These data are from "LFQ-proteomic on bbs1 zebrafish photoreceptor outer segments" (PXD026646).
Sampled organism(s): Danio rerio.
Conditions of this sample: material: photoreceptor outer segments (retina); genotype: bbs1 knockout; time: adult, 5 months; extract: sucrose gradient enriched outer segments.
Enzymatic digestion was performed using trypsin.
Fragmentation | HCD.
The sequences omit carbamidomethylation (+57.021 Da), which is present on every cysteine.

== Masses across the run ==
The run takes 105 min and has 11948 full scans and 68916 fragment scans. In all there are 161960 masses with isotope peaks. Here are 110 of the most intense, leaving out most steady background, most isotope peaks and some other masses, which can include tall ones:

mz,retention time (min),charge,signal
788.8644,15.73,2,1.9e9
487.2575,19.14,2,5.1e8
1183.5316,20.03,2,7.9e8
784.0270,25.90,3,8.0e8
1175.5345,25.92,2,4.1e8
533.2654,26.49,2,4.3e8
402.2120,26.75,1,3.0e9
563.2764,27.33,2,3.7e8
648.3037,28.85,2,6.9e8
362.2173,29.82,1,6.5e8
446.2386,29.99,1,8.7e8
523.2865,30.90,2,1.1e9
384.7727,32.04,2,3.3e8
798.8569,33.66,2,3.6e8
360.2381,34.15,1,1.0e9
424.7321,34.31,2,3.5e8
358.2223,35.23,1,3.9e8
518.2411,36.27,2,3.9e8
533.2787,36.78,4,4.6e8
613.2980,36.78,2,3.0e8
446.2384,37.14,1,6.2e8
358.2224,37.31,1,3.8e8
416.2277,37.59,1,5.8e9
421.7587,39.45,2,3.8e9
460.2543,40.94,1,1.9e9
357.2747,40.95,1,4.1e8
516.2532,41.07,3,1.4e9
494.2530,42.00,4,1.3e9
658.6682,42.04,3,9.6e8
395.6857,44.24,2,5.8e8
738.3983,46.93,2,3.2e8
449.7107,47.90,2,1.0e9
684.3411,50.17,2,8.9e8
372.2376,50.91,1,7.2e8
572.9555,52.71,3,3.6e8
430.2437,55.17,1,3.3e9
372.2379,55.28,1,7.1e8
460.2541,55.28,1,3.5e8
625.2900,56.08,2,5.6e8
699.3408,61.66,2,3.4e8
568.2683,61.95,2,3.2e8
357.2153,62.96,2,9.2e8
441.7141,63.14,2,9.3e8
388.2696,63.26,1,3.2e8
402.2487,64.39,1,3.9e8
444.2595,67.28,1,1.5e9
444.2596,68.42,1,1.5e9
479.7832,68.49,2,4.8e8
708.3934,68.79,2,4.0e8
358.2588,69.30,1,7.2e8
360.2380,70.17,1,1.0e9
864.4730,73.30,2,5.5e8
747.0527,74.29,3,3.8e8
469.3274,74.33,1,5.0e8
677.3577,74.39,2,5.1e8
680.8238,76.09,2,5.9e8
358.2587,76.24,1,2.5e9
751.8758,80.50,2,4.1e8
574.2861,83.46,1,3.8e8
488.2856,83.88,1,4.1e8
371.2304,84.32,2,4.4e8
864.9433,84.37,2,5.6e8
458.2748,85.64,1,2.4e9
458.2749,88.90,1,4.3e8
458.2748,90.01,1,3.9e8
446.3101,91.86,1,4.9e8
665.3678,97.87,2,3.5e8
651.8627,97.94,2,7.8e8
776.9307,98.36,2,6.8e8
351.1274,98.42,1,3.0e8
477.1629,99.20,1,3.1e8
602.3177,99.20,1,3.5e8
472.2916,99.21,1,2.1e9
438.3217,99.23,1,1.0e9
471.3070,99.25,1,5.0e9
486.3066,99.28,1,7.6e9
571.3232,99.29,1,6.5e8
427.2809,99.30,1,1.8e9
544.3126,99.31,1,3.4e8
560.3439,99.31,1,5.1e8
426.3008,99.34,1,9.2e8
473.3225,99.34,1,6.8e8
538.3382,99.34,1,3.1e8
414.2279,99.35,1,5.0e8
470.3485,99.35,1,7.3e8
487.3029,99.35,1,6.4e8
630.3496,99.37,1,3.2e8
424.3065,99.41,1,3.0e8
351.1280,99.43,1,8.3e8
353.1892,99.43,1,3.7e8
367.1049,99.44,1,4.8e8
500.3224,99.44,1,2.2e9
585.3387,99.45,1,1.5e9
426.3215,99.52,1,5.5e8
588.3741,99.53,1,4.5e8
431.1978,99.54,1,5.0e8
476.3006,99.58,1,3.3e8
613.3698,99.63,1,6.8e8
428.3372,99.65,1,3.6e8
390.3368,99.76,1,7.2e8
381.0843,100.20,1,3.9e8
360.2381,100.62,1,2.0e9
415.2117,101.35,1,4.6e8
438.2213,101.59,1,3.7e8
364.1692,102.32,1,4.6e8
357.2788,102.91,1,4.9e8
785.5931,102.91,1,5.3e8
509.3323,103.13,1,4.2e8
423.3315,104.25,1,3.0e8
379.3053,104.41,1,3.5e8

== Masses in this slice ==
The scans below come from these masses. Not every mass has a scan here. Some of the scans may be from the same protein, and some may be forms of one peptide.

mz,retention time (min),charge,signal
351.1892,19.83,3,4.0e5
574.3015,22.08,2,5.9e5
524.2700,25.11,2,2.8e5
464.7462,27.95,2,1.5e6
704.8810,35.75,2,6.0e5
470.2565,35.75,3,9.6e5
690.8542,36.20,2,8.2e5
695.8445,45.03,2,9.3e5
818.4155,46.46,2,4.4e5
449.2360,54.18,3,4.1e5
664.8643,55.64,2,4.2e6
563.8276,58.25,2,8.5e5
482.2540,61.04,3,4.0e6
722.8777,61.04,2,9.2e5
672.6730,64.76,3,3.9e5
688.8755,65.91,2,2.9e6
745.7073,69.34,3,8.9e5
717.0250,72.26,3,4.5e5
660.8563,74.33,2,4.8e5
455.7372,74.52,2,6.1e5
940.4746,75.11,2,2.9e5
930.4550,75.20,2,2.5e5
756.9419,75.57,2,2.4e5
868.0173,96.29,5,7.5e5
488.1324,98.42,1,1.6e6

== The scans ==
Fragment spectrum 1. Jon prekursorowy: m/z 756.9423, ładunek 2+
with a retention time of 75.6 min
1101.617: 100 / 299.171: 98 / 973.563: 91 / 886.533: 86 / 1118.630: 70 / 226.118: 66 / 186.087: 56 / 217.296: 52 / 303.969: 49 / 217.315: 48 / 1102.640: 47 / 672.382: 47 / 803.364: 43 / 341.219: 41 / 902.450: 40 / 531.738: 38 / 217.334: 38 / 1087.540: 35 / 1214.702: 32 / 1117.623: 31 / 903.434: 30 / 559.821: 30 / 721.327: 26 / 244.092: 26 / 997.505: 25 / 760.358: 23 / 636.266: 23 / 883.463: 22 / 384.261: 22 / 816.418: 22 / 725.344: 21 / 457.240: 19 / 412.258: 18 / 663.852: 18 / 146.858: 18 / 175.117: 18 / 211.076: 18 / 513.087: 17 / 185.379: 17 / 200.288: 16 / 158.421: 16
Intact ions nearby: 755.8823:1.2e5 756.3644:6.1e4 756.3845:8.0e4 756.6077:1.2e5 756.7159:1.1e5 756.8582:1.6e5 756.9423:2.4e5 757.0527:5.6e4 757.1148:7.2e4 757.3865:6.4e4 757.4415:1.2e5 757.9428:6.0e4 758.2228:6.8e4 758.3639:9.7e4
What it could be:
1. ANLIQSPVTTVTLR (high)
From: Prenylcysteine oxidase 1-like isoform X1 (pcyox1l, A0A8M3AX62)
Peaks accounted for:
1101.62 y10
299.17 b3
973.56 y9
886.53 y8
186.09 b2
341.22 internal NLI
1214.70 y11
384.26 a4
412.26 b4
175.12 y1

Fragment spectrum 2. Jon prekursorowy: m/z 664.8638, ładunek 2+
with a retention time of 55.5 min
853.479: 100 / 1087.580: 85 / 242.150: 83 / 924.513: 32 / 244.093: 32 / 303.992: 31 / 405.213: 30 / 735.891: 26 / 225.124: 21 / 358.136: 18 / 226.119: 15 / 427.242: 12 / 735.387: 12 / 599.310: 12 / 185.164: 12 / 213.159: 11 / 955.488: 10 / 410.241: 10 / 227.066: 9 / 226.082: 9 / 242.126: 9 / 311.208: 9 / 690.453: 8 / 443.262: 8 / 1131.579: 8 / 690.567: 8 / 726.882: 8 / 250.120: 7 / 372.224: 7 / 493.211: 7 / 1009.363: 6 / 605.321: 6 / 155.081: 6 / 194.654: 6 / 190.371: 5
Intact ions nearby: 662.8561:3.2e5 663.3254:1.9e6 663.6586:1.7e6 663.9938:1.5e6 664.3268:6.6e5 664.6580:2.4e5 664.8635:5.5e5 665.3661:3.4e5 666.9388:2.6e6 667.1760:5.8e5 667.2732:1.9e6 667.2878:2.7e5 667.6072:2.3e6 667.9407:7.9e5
What it could be:
1. IQYAPAELAAGPK (high)
From: Arrestin 3b, retinal (X-arrestin) isoform X1 (arr3b, A0AC58H749)
Peaks accounted for:
853.48 y9
1087.58 y11
242.15 b2
924.51 y10
405.21 b3
225.12 b2-NH3
226.12 internal AGP
427.24 y9²⁺
443.26 y5
372.22 y4
155.08 internal GP

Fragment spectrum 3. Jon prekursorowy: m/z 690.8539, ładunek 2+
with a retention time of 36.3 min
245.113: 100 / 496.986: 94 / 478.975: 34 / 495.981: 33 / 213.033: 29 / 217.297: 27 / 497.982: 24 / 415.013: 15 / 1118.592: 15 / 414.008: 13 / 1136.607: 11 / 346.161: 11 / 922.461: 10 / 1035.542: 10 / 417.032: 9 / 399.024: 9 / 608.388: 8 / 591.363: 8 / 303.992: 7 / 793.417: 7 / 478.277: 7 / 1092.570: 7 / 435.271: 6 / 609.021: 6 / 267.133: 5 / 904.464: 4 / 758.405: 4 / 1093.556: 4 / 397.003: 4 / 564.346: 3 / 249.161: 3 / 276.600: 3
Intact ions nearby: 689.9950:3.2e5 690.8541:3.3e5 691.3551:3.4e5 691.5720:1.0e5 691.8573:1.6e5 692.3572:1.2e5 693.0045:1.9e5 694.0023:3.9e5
What it could be:
1. VVVHQETEITPE (high)
From: Protein 4.1 (epb41a, A0AC58I125)
Peaks accounted for:
245.11 y2
1118.59 b10-H2O
1136.61 b10
346.16 y3
922.46 b8
1035.54 b9
793.42 b7
435.27 b4

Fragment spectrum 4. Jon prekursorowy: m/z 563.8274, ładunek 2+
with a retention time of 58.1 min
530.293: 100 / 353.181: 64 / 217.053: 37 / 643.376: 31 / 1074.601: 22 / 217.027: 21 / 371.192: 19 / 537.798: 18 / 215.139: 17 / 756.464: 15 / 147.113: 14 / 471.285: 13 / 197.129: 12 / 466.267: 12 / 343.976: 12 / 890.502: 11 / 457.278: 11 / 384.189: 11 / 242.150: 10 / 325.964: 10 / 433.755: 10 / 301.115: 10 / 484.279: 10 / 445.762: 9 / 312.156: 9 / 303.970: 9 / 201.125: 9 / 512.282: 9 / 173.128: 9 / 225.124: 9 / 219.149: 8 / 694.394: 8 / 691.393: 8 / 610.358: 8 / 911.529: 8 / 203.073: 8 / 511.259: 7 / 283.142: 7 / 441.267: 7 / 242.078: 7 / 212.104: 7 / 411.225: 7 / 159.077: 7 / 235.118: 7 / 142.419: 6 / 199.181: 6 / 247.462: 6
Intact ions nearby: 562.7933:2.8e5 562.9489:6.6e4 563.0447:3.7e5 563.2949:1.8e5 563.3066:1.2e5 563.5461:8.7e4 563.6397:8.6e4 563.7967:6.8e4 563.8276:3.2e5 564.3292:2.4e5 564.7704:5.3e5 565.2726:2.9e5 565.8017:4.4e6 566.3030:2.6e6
What it could be:
1. ELQLIPGQTK (high)
From: Protein 4.1 (epb41a, A0AC58I125)
Peaks accounted for:
530.29 y5
353.18 b3-H2O
643.38 y6
371.19 b3
215.14 a2
756.46 y7
147.11 y1
466.27 b4-H2O
384.19 internal PGQT
242.15 internal LQ
433.76 y8-H2O²⁺
484.28 b4
512.28 y5-H2O
225.12 b2-H2O
283.14 internal PGQ

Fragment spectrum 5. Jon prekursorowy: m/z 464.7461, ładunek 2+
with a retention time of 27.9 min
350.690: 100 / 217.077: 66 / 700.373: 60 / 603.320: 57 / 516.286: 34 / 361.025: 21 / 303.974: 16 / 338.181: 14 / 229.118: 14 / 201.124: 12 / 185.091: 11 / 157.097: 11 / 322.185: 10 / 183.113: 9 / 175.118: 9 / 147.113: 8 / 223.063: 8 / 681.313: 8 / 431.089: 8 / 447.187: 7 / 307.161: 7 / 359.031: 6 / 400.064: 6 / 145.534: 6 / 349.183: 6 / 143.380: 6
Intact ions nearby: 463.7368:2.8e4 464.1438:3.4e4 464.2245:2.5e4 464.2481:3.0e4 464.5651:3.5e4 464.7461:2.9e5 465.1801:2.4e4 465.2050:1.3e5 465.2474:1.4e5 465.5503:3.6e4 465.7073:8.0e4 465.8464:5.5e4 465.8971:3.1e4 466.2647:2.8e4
What it could be:
1. IDPSGLNGR (high)
From: Arrestin 3b, retinal (X-arrestin) isoform X1 (arr3b, A0AC58H749)
Peaks accounted for:
350.69 y7²⁺
700.37 y7
603.32 y6
516.29 y5
229.12 b2
201.12 a2
185.09 internal PS
157.10 internal PS-CO
175.12 y1

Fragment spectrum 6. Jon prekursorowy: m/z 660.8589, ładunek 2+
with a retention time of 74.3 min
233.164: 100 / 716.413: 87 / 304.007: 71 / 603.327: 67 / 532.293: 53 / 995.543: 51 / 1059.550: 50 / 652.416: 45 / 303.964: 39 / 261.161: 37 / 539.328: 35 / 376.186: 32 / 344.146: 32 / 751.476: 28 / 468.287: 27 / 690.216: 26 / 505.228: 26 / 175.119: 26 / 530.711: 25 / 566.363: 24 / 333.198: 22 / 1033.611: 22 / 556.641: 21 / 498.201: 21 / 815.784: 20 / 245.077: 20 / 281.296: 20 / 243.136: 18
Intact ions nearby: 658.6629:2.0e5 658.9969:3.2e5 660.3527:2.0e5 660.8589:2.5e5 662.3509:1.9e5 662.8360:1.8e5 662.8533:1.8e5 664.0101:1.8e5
What it could be:
1. FIDEVIAPIM(ox)R via the M+1 peak (very high)
From: Prenylcysteine oxidase 1-like isoform X1 (pcyox1l, A0A8M3AX62)
Peaks accounted for:
233.16 a2
716.41 y6
603.33 y5
532.29 y4
1059.55 y9
652.42 y6-CH4SO
261.16 b2
539.33 y5-CH4SO
376.19 b3
344.15 internal DEV
505.23 b4
175.12 y1
245.08 internal DE

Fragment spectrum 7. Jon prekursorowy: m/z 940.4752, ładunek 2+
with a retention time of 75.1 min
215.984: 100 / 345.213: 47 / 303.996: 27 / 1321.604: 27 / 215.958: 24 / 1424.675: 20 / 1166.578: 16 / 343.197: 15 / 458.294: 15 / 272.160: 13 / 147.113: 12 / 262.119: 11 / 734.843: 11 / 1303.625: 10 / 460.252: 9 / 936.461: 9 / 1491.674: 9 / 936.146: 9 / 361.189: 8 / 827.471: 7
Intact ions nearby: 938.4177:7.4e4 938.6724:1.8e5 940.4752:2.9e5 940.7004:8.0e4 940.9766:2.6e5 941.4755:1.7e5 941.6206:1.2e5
What it could be:
1. TGLAIEEACYSQVIPTK (high)
From: AU RNA-binding protein/enoyl-CoA hydratase (auh, F1RDX1)
Peaks accounted for:
345.21 y3
1424.68 y12
1166.58 y10
343.20 b4
458.29 y4
272.16 b3
147.11 y1

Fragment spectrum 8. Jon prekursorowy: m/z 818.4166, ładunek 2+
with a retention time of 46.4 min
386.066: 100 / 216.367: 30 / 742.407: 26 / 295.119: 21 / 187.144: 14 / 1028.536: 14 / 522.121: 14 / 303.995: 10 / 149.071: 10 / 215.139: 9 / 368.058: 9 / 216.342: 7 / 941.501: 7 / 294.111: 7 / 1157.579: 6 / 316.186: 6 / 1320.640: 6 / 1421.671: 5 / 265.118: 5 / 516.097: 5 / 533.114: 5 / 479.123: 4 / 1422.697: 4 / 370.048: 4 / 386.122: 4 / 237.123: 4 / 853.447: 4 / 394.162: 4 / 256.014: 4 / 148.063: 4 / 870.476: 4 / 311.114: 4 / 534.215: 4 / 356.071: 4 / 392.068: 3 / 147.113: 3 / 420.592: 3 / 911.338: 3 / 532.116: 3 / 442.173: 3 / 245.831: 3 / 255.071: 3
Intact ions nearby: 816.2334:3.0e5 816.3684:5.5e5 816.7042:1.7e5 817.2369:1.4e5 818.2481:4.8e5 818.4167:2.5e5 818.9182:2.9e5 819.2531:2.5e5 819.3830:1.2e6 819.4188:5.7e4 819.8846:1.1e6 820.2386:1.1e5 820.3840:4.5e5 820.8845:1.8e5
What it could be:
1. TITYESAQPNALAEK (very high)
From: Protein 4.1 (epb41a, A0AC58I125)
Peaks accounted for:
742.41 y7
187.14 a2
1028.54 y10
215.14 b2
941.50 y9
1157.58 y11
316.19 b3
1320.64 y12
853.45 y8-NH3
394.16 internal TYE
147.11 y1

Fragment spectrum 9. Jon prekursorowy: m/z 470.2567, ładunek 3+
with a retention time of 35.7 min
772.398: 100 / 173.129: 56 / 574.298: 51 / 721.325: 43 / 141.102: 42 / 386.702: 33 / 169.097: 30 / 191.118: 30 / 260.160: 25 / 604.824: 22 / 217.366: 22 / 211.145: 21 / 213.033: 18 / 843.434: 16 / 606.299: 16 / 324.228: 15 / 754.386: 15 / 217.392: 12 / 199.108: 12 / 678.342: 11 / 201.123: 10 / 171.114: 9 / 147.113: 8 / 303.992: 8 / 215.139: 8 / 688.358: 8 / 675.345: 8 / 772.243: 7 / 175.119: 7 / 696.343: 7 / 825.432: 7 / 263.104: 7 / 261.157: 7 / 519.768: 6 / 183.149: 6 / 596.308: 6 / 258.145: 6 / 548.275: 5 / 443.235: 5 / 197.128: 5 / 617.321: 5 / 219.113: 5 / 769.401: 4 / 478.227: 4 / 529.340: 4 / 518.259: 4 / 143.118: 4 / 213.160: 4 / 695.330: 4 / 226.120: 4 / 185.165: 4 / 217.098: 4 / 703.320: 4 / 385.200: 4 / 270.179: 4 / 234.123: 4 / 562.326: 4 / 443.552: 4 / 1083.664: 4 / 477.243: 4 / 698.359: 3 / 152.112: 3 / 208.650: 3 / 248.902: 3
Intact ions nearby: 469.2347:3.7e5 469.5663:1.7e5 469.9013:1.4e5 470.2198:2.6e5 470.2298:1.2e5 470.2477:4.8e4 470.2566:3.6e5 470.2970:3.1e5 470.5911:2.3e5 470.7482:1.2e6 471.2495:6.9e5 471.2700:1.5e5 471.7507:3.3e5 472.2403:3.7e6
What it could be:
1. SLGLVNHAVEQNK (very high)
From: AU RNA-binding protein/enoyl-CoA hydratase (auh, F1RDX1)
Peaks accounted for:
173.13 a2
604.82 y11²⁺
201.12 b2
147.11 y1
688.36 y6
825.43 y7
261.16 y2
519.77 y9²⁺
596.31 y11-NH3²⁺
258.15 b3
617.32 y5
518.26 y4

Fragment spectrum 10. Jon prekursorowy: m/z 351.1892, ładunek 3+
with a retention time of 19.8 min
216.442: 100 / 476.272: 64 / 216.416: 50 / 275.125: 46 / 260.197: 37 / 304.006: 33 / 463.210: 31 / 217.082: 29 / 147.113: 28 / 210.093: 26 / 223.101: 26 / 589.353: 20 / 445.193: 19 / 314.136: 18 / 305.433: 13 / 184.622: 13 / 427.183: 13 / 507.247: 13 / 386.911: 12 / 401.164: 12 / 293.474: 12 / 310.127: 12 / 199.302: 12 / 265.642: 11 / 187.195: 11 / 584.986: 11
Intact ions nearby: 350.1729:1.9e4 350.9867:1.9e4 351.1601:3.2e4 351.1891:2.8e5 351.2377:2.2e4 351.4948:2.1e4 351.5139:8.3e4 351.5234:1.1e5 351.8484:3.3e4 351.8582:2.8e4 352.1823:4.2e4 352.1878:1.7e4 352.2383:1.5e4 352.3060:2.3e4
What it could be:
1. HHTSISELK (high)
From: Protein 4.1 (epb41a, A0AC58I125)
Peaks accounted for:
476.27 y4
275.13 b2
260.20 y2
463.21 b4
217.08 internal SE
147.11 y1
223.10 b4-H2O²⁺
589.35 y5
445.19 b4-H2O

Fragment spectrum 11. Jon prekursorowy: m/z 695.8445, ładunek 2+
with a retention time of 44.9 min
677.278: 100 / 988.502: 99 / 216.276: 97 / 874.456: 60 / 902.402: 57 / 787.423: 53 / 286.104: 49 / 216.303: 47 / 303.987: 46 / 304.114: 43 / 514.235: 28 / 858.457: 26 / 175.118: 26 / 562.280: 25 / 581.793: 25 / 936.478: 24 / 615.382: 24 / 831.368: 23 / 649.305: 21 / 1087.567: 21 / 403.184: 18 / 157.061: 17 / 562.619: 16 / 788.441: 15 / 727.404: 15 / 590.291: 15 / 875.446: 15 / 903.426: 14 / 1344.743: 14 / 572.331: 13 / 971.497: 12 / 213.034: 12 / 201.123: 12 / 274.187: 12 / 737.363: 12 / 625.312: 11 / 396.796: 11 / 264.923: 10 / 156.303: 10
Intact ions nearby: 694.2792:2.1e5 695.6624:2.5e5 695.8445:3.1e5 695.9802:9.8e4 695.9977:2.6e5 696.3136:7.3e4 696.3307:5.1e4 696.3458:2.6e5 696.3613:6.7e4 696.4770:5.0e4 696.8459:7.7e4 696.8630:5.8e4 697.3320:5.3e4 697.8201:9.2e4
What it could be:
1. SSEVNSGDDLIVR (very high)
From: AU RNA-binding protein/enoyl-CoA hydratase (auh, F1RDX1)
Peaks accounted for:
988.50 y9
874.46 y8
787.42 y7
286.10 b3-H2O
304.11 b3
175.12 y1
615.38 y5
1087.57 y10
403.18 b4
157.06 b2-H2O
274.19 y2

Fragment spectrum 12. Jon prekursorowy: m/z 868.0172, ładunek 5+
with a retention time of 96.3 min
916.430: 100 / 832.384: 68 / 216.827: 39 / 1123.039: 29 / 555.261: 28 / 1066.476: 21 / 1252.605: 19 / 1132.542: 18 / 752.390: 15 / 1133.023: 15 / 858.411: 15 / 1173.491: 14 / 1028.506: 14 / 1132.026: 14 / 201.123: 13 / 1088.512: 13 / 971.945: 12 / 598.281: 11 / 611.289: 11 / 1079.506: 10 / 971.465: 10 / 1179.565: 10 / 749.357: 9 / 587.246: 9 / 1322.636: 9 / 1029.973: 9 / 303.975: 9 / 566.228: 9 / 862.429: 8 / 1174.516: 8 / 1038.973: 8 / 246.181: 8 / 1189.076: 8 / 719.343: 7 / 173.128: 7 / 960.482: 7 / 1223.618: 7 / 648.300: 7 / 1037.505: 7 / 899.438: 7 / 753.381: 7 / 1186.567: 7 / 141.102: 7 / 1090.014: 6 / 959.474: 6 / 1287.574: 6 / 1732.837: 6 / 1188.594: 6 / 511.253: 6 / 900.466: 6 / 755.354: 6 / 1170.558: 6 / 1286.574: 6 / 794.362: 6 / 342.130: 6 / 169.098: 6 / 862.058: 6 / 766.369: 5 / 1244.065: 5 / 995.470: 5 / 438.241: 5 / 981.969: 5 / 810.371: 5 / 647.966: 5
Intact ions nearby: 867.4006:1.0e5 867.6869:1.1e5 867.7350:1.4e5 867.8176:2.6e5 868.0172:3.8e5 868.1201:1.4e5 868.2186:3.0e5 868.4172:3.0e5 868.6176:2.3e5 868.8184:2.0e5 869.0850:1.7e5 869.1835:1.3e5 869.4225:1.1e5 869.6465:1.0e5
What it could be:
1. AGDQGHPFTFDIPVHLPCSVSLQPAPEDAGKPCGVDYEVK via the M+1 peak (high)
From: Arrestin 3b, retinal (X-arrestin) isoform X1 (arr3b, A0AC58H749)
Peaks accounted for:
916.43 y17²⁺
832.38 y15²⁺
1123.04 b21-H2O²⁺
555.26 y15³⁺
1066.48 y9
1252.61 b23²⁺
752.39 y6
858.41 b16-NH3²⁺
1173.49 b11
1028.51 y19-NH3²⁺
1132.03 b21²⁺
201.12 internal SL
1088.51 b20²⁺
971.95 y18-NH3²⁺
598.28 internal PEDAGK
611.29 y17³⁺
1079.51 b20-H2O²⁺
971.47 y18-H2O²⁺
1179.57 b22-H2O²⁺
587.25 b11²⁺
1322.64 y12
1029.97 b19-H2O²⁺
566.23 b6
1038.97 b19²⁺
246.18 y2
719.34 y13²⁺
173.13 internal SL-CO
141.10 internal PA-CO
1287.57 b12+i
1732.84 b16
1188.59 b22²⁺
1286.57 b12
342.13 internal PED
169.10 internal PA
995.47 b18²⁺
810.37 b15²⁺

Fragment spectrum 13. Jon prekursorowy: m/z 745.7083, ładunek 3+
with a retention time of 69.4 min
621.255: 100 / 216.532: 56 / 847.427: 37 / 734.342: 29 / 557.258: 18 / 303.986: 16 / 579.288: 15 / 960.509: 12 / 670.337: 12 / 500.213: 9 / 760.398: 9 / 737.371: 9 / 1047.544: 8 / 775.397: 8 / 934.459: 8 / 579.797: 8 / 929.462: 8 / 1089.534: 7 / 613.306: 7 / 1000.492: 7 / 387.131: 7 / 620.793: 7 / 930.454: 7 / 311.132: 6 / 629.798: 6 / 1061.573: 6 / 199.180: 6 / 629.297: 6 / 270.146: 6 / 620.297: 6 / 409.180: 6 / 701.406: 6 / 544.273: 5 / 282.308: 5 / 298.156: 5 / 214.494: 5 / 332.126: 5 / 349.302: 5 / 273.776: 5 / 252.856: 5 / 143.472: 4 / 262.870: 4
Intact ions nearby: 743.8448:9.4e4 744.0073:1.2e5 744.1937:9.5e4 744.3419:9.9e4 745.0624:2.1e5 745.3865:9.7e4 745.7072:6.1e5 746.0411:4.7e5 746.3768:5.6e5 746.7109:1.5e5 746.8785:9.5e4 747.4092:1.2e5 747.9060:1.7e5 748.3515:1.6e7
What it could be:
1. LKDEDTNLASSTLLIPDM(ox)DK (high)
From: Arrestin 3b, retinal (X-arrestin) isoform X1 (arr3b, A0AC58H749)
Peaks accounted for:
621.26 y5
847.43 y7
734.34 y6
557.26 y5-CH4SO
960.51 y8
929.46 b8
1000.49 b9
311.13 y5²⁺
629.80 b12-NH3²⁺
1061.57 y9
629.30 b12-H2O²⁺
409.18 y3
544.27 b10²⁺

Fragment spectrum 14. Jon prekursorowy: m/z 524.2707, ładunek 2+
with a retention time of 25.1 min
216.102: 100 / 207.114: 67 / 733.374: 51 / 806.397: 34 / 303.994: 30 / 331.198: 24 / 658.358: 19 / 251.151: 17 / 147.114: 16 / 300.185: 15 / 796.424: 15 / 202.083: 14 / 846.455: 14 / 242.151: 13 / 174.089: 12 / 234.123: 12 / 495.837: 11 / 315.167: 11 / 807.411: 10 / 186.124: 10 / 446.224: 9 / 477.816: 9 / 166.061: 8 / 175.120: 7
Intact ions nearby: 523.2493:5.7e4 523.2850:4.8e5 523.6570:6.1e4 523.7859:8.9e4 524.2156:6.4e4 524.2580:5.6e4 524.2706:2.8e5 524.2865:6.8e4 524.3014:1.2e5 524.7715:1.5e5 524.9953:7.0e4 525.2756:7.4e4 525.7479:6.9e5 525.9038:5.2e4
What it could be:
1. NSISTVDPSK (high)
From: Im:7162964 protein (fam177a1, A7MBV3)
Peaks accounted for:
733.37 y7
331.20 y3
147.11 y1
202.08 b2
846.46 y8
174.09 a2
315.17 b3
446.22 y4

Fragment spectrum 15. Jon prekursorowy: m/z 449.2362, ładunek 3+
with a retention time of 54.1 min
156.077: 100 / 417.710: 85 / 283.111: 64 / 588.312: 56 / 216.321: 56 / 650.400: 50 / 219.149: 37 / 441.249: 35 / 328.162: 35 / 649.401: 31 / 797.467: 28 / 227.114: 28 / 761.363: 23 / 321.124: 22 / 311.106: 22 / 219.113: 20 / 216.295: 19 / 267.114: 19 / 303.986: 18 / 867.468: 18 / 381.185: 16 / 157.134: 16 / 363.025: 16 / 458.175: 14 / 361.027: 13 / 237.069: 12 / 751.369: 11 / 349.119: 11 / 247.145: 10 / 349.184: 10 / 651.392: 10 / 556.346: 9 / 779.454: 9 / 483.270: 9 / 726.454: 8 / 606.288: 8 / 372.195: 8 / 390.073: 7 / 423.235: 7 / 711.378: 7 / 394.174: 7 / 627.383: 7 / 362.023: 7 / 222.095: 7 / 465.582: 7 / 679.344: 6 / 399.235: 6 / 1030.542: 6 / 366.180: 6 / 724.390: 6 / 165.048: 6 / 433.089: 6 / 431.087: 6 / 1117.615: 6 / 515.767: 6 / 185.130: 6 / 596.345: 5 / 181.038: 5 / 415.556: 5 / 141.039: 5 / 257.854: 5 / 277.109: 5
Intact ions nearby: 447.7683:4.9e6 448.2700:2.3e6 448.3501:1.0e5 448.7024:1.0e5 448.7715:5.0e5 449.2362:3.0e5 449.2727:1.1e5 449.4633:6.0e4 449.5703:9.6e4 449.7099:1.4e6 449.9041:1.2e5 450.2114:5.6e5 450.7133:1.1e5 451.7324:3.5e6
What it could be:
1. LAMYGVDLHQAK (high)
From: Protein 4.1 (epb41a, A0AC58I125)
Peaks accounted for:
867.47 y8
157.13 a2
483.27 y4
711.38 y6
1030.54 y9
515.77 y9²⁺
185.13 b2
596.35 y5

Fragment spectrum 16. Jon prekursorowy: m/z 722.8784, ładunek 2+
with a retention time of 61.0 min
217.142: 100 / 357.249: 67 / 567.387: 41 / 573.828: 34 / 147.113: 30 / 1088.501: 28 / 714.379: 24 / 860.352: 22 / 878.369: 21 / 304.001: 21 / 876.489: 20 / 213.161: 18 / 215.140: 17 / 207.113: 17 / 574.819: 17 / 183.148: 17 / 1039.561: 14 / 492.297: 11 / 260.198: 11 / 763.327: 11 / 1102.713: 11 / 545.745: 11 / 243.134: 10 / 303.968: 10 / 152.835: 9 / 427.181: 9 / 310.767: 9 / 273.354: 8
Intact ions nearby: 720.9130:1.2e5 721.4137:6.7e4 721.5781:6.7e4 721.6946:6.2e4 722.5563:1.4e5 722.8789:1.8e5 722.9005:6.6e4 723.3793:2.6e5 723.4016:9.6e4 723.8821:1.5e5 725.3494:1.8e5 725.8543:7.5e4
What it could be:
1. ELYYHGDPIPIK (very high)
From: Arrestin 3b, retinal (X-arrestin) isoform X1 (arr3b, A0AC58H749)
Peaks accounted for:
357.25 y3
567.39 y5
147.11 y1
1088.50 b9
860.35 b7-H2O
878.37 b7
876.49 y8
215.14 a2
1039.56 y9
260.20 y2
763.33 b6
243.13 b2

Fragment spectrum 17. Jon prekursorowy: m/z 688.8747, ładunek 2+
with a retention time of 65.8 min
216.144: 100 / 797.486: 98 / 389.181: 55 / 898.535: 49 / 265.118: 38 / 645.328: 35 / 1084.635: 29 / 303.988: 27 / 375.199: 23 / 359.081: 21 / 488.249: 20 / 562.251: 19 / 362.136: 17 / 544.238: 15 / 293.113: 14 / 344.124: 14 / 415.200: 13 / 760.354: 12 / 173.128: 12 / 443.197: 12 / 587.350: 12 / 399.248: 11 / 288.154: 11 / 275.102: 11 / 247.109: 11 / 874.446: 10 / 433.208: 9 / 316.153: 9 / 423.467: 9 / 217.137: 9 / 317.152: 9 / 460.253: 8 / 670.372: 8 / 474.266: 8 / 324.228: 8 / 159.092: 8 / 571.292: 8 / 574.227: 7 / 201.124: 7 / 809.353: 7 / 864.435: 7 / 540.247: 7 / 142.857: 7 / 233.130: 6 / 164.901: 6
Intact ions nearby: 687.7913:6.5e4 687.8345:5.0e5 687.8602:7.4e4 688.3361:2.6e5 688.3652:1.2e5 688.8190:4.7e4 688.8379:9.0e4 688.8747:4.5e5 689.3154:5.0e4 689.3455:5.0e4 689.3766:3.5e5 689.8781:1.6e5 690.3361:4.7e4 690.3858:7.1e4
What it could be:
1. EYSVTPLLVNNK (very high)
From: Arrestin 3b, retinal (X-arrestin) isoform X1 (arr3b, A0AC58H749)
Peaks accounted for:
797.49 y7
898.54 y8
265.12 a2
1084.64 y10
375.20 y3
562.25 b5-H2O
362.14 b3-H2O
293.11 b2
587.35 y5
399.25 y7²⁺
288.15 internal SVT
275.10 b2-H2O
474.27 y4
324.23 internal PLL

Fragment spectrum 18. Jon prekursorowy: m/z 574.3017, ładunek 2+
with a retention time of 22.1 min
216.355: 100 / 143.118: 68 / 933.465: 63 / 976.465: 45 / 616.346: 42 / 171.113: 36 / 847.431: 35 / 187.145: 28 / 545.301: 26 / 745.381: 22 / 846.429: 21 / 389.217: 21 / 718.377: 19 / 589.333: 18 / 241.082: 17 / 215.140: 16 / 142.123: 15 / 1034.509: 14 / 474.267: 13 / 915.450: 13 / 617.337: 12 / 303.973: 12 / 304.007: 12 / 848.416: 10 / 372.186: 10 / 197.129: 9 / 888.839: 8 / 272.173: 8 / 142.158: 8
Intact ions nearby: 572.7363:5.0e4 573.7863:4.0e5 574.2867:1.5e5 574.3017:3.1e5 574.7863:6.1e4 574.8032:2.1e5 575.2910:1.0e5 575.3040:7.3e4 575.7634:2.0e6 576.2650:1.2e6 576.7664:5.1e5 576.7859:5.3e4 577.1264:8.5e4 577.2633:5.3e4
What it could be:
1. LTSTEAATTPR (very high)
From: Protein 4.1 (epb41a, A0AC58I125)
Peaks accounted for:
933.47 y9
616.35 y6
187.15 a2
545.30 y5
745.38 y7
846.43 y8
215.14 b2
1034.51 y10
474.27 y4
915.45 y9-H2O
197.13 b2-H2O
272.17 y2

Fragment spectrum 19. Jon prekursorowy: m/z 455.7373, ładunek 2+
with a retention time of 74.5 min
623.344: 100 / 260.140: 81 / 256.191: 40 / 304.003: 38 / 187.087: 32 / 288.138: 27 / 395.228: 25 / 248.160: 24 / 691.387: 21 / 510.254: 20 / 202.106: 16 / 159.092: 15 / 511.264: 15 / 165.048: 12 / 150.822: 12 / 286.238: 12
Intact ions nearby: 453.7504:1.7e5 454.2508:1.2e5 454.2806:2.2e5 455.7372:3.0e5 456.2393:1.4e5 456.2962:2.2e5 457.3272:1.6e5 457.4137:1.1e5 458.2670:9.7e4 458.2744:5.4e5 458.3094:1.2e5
What it could be:
1. TWLDFTK (very high)
From: Protein 4.1 (epb41a, A0AC58I125)
Peaks accounted for:
623.34 y5
260.14 a2
395.23 y3
248.16 y2
510.25 y4
159.09 imm. W

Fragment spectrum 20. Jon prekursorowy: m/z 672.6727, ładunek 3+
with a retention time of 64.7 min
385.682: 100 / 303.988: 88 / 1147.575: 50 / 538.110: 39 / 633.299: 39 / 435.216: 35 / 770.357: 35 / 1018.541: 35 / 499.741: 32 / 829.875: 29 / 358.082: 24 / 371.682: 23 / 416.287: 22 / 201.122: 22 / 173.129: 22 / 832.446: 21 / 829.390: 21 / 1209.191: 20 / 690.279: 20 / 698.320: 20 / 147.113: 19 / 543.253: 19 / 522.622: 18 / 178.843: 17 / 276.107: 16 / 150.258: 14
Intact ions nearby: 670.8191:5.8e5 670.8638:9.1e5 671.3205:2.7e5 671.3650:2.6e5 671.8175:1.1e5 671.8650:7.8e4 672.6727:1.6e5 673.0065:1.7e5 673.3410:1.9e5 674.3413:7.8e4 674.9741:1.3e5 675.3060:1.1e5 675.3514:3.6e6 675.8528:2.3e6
What it could be:
1. RDFVDHVESVDSVDGVLK (very high)
From: Arrestin 3b, retinal (X-arrestin) isoform X1 (arr3b, A0AC58H749)
Peaks accounted for:
385.68 b6²⁺
1147.58 y11
633.30 b5
435.22 b7²⁺
770.36 b6
1018.54 y10
499.74 b8²⁺
416.29 y4
832.45 y8
147.11 y1
543.25 b9²⁺

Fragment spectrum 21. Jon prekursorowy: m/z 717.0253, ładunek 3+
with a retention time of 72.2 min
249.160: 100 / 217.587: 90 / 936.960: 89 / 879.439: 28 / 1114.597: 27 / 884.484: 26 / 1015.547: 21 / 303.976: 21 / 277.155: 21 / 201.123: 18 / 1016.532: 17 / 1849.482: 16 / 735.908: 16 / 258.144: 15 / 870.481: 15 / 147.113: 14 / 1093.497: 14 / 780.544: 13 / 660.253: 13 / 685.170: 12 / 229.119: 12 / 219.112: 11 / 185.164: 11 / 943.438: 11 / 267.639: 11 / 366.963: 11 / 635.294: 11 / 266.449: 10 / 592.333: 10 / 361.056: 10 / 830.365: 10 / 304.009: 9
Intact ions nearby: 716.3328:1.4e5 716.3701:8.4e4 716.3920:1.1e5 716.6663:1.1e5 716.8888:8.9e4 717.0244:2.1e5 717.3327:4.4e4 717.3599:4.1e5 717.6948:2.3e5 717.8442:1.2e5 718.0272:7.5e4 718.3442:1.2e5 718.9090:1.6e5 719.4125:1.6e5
What it could be:
1. YLDGDDSGIVVMGINRPEAK (high)
From: AU RNA-binding protein/enoyl-CoA hydratase (auh, F1RDX1)
Peaks accounted for:
249.16 a2
936.96 y18²⁺
879.44 y17²⁺
1114.60 y10
884.48 y8
1015.55 y9
277.16 b2
201.12 y2-NH3
735.91 y14²⁺
258.14 internal SGI
147.11 y1
229.12 internal LD

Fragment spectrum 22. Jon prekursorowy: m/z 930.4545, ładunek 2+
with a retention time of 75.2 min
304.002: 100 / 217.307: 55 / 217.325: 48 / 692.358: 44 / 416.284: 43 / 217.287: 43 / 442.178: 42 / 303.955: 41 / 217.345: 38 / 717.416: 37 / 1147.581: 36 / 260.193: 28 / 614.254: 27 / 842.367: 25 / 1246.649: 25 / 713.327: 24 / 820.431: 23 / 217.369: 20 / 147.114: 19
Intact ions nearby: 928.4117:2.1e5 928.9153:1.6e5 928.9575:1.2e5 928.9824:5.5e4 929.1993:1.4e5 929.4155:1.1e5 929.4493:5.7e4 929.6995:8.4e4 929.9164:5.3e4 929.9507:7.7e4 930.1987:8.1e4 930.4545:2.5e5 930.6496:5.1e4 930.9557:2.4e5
Relative to scan 20, the neutral mass is about 156.10 Da lighter. The peaks in common include that scan's y1, y4 and y11. Shifted by that mass: that scan's b6 to 614.25 (b5 here).
What it could be:
1. DFVDHVESVDSVDGVLK (very high)
From: Arrestin 3b, retinal (X-arrestin) isoform X1 (arr3b, A0AC58H749)
Peaks accounted for:
692.36 y13²⁺
416.28 y4
717.42 y7
1147.58 y11
260.19 y2
614.25 b5
842.37 b7
1246.65 y12
713.33 b6
147.11 y1

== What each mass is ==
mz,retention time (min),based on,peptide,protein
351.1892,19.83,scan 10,HHTSISELK,epb41a
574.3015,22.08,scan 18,LTSTEAATTPR,epb41a
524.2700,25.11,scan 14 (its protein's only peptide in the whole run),NSISTVDPSK,fam177a1 (rests on one peptide)
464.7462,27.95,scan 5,IDPSGLNGR,arr3b
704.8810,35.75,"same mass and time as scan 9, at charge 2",SLGLVNHAVEQNK,auh
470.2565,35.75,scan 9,SLGLVNHAVEQNK,auh
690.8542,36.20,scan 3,VVVHQETEITPE,epb41a
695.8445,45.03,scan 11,SSEVNSGDDLIVR,auh
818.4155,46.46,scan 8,TITYESAQPNALAEK,epb41a
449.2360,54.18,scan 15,LAMYGVDLHQAK,epb41a
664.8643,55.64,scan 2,IQYAPAELAAGPK,arr3b
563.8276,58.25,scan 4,ELQLIPGQTK,epb41a
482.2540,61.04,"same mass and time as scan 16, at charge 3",ELYYHGDPIPIK,arr3b
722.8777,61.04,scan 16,ELYYHGDPIPIK,arr3b
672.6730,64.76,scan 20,RDFVDHVESVDSVDGVLK,arr3b
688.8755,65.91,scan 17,EYSVTPLLVNNK,arr3b
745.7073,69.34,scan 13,LKDEDTNLASSTLLIPDM(ox)DK,arr3b
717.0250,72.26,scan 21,YLDGDDSGIVVMGINRPEAK,auh
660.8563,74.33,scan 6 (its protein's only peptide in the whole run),FIDEVIAPIM(ox)R via the M+1 peak,pcyox1l (rests on one peptide)
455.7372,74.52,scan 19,TWLDFTK,epb41a
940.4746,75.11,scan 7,TGLAIEEACYSQVIPTK,auh
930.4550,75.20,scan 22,DFVDHVESVDSVDGVLK,arr3b
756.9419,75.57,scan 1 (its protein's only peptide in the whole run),ANLIQSPVTTVTLR,pcyox1l (rests on one peptide)
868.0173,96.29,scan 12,AGDQGHPFTFDIPVHLPCSVSLQPAPEDAGKPCGVDYEVK via the M+1 peak,arr3b
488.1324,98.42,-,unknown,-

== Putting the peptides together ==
- Scans 1 and 6: 2 peptides of Prenylcysteine oxidase 1-like isoform X1 (pcyox1l, A0A8M3AX62). These scans cover residues 214-224 and 269-282 of its 504 residues.
- Scans 2, 5, 12, 13, 16, 17, 20 and 22: 8 peptides of Arrestin 3b, retinal (X-arrestin) isoform X1 (arr3b, A0AC58H749). These scans cover residues 21-47, 103-142, 169-181, 204-215, 269-280 and 291-310 of its 374 residues.
- Scans 3, 4, 8, 10, 15, 18 and 19: 7 peptides of Protein 4.1 (epb41a, A0AC58I125). These scans cover residues 370-376, 459-468, 500-511, 596-606, 806-814, 887-901 and 975-986 of its 986 residues.
- Scans 7, 9, 11 and 21: 4 peptides of AU RNA-binding protein/enoyl-CoA hydratase (auh, F1RDX1). These scans cover residues 54-86, 236-248 and 289-305 of its 325 residues.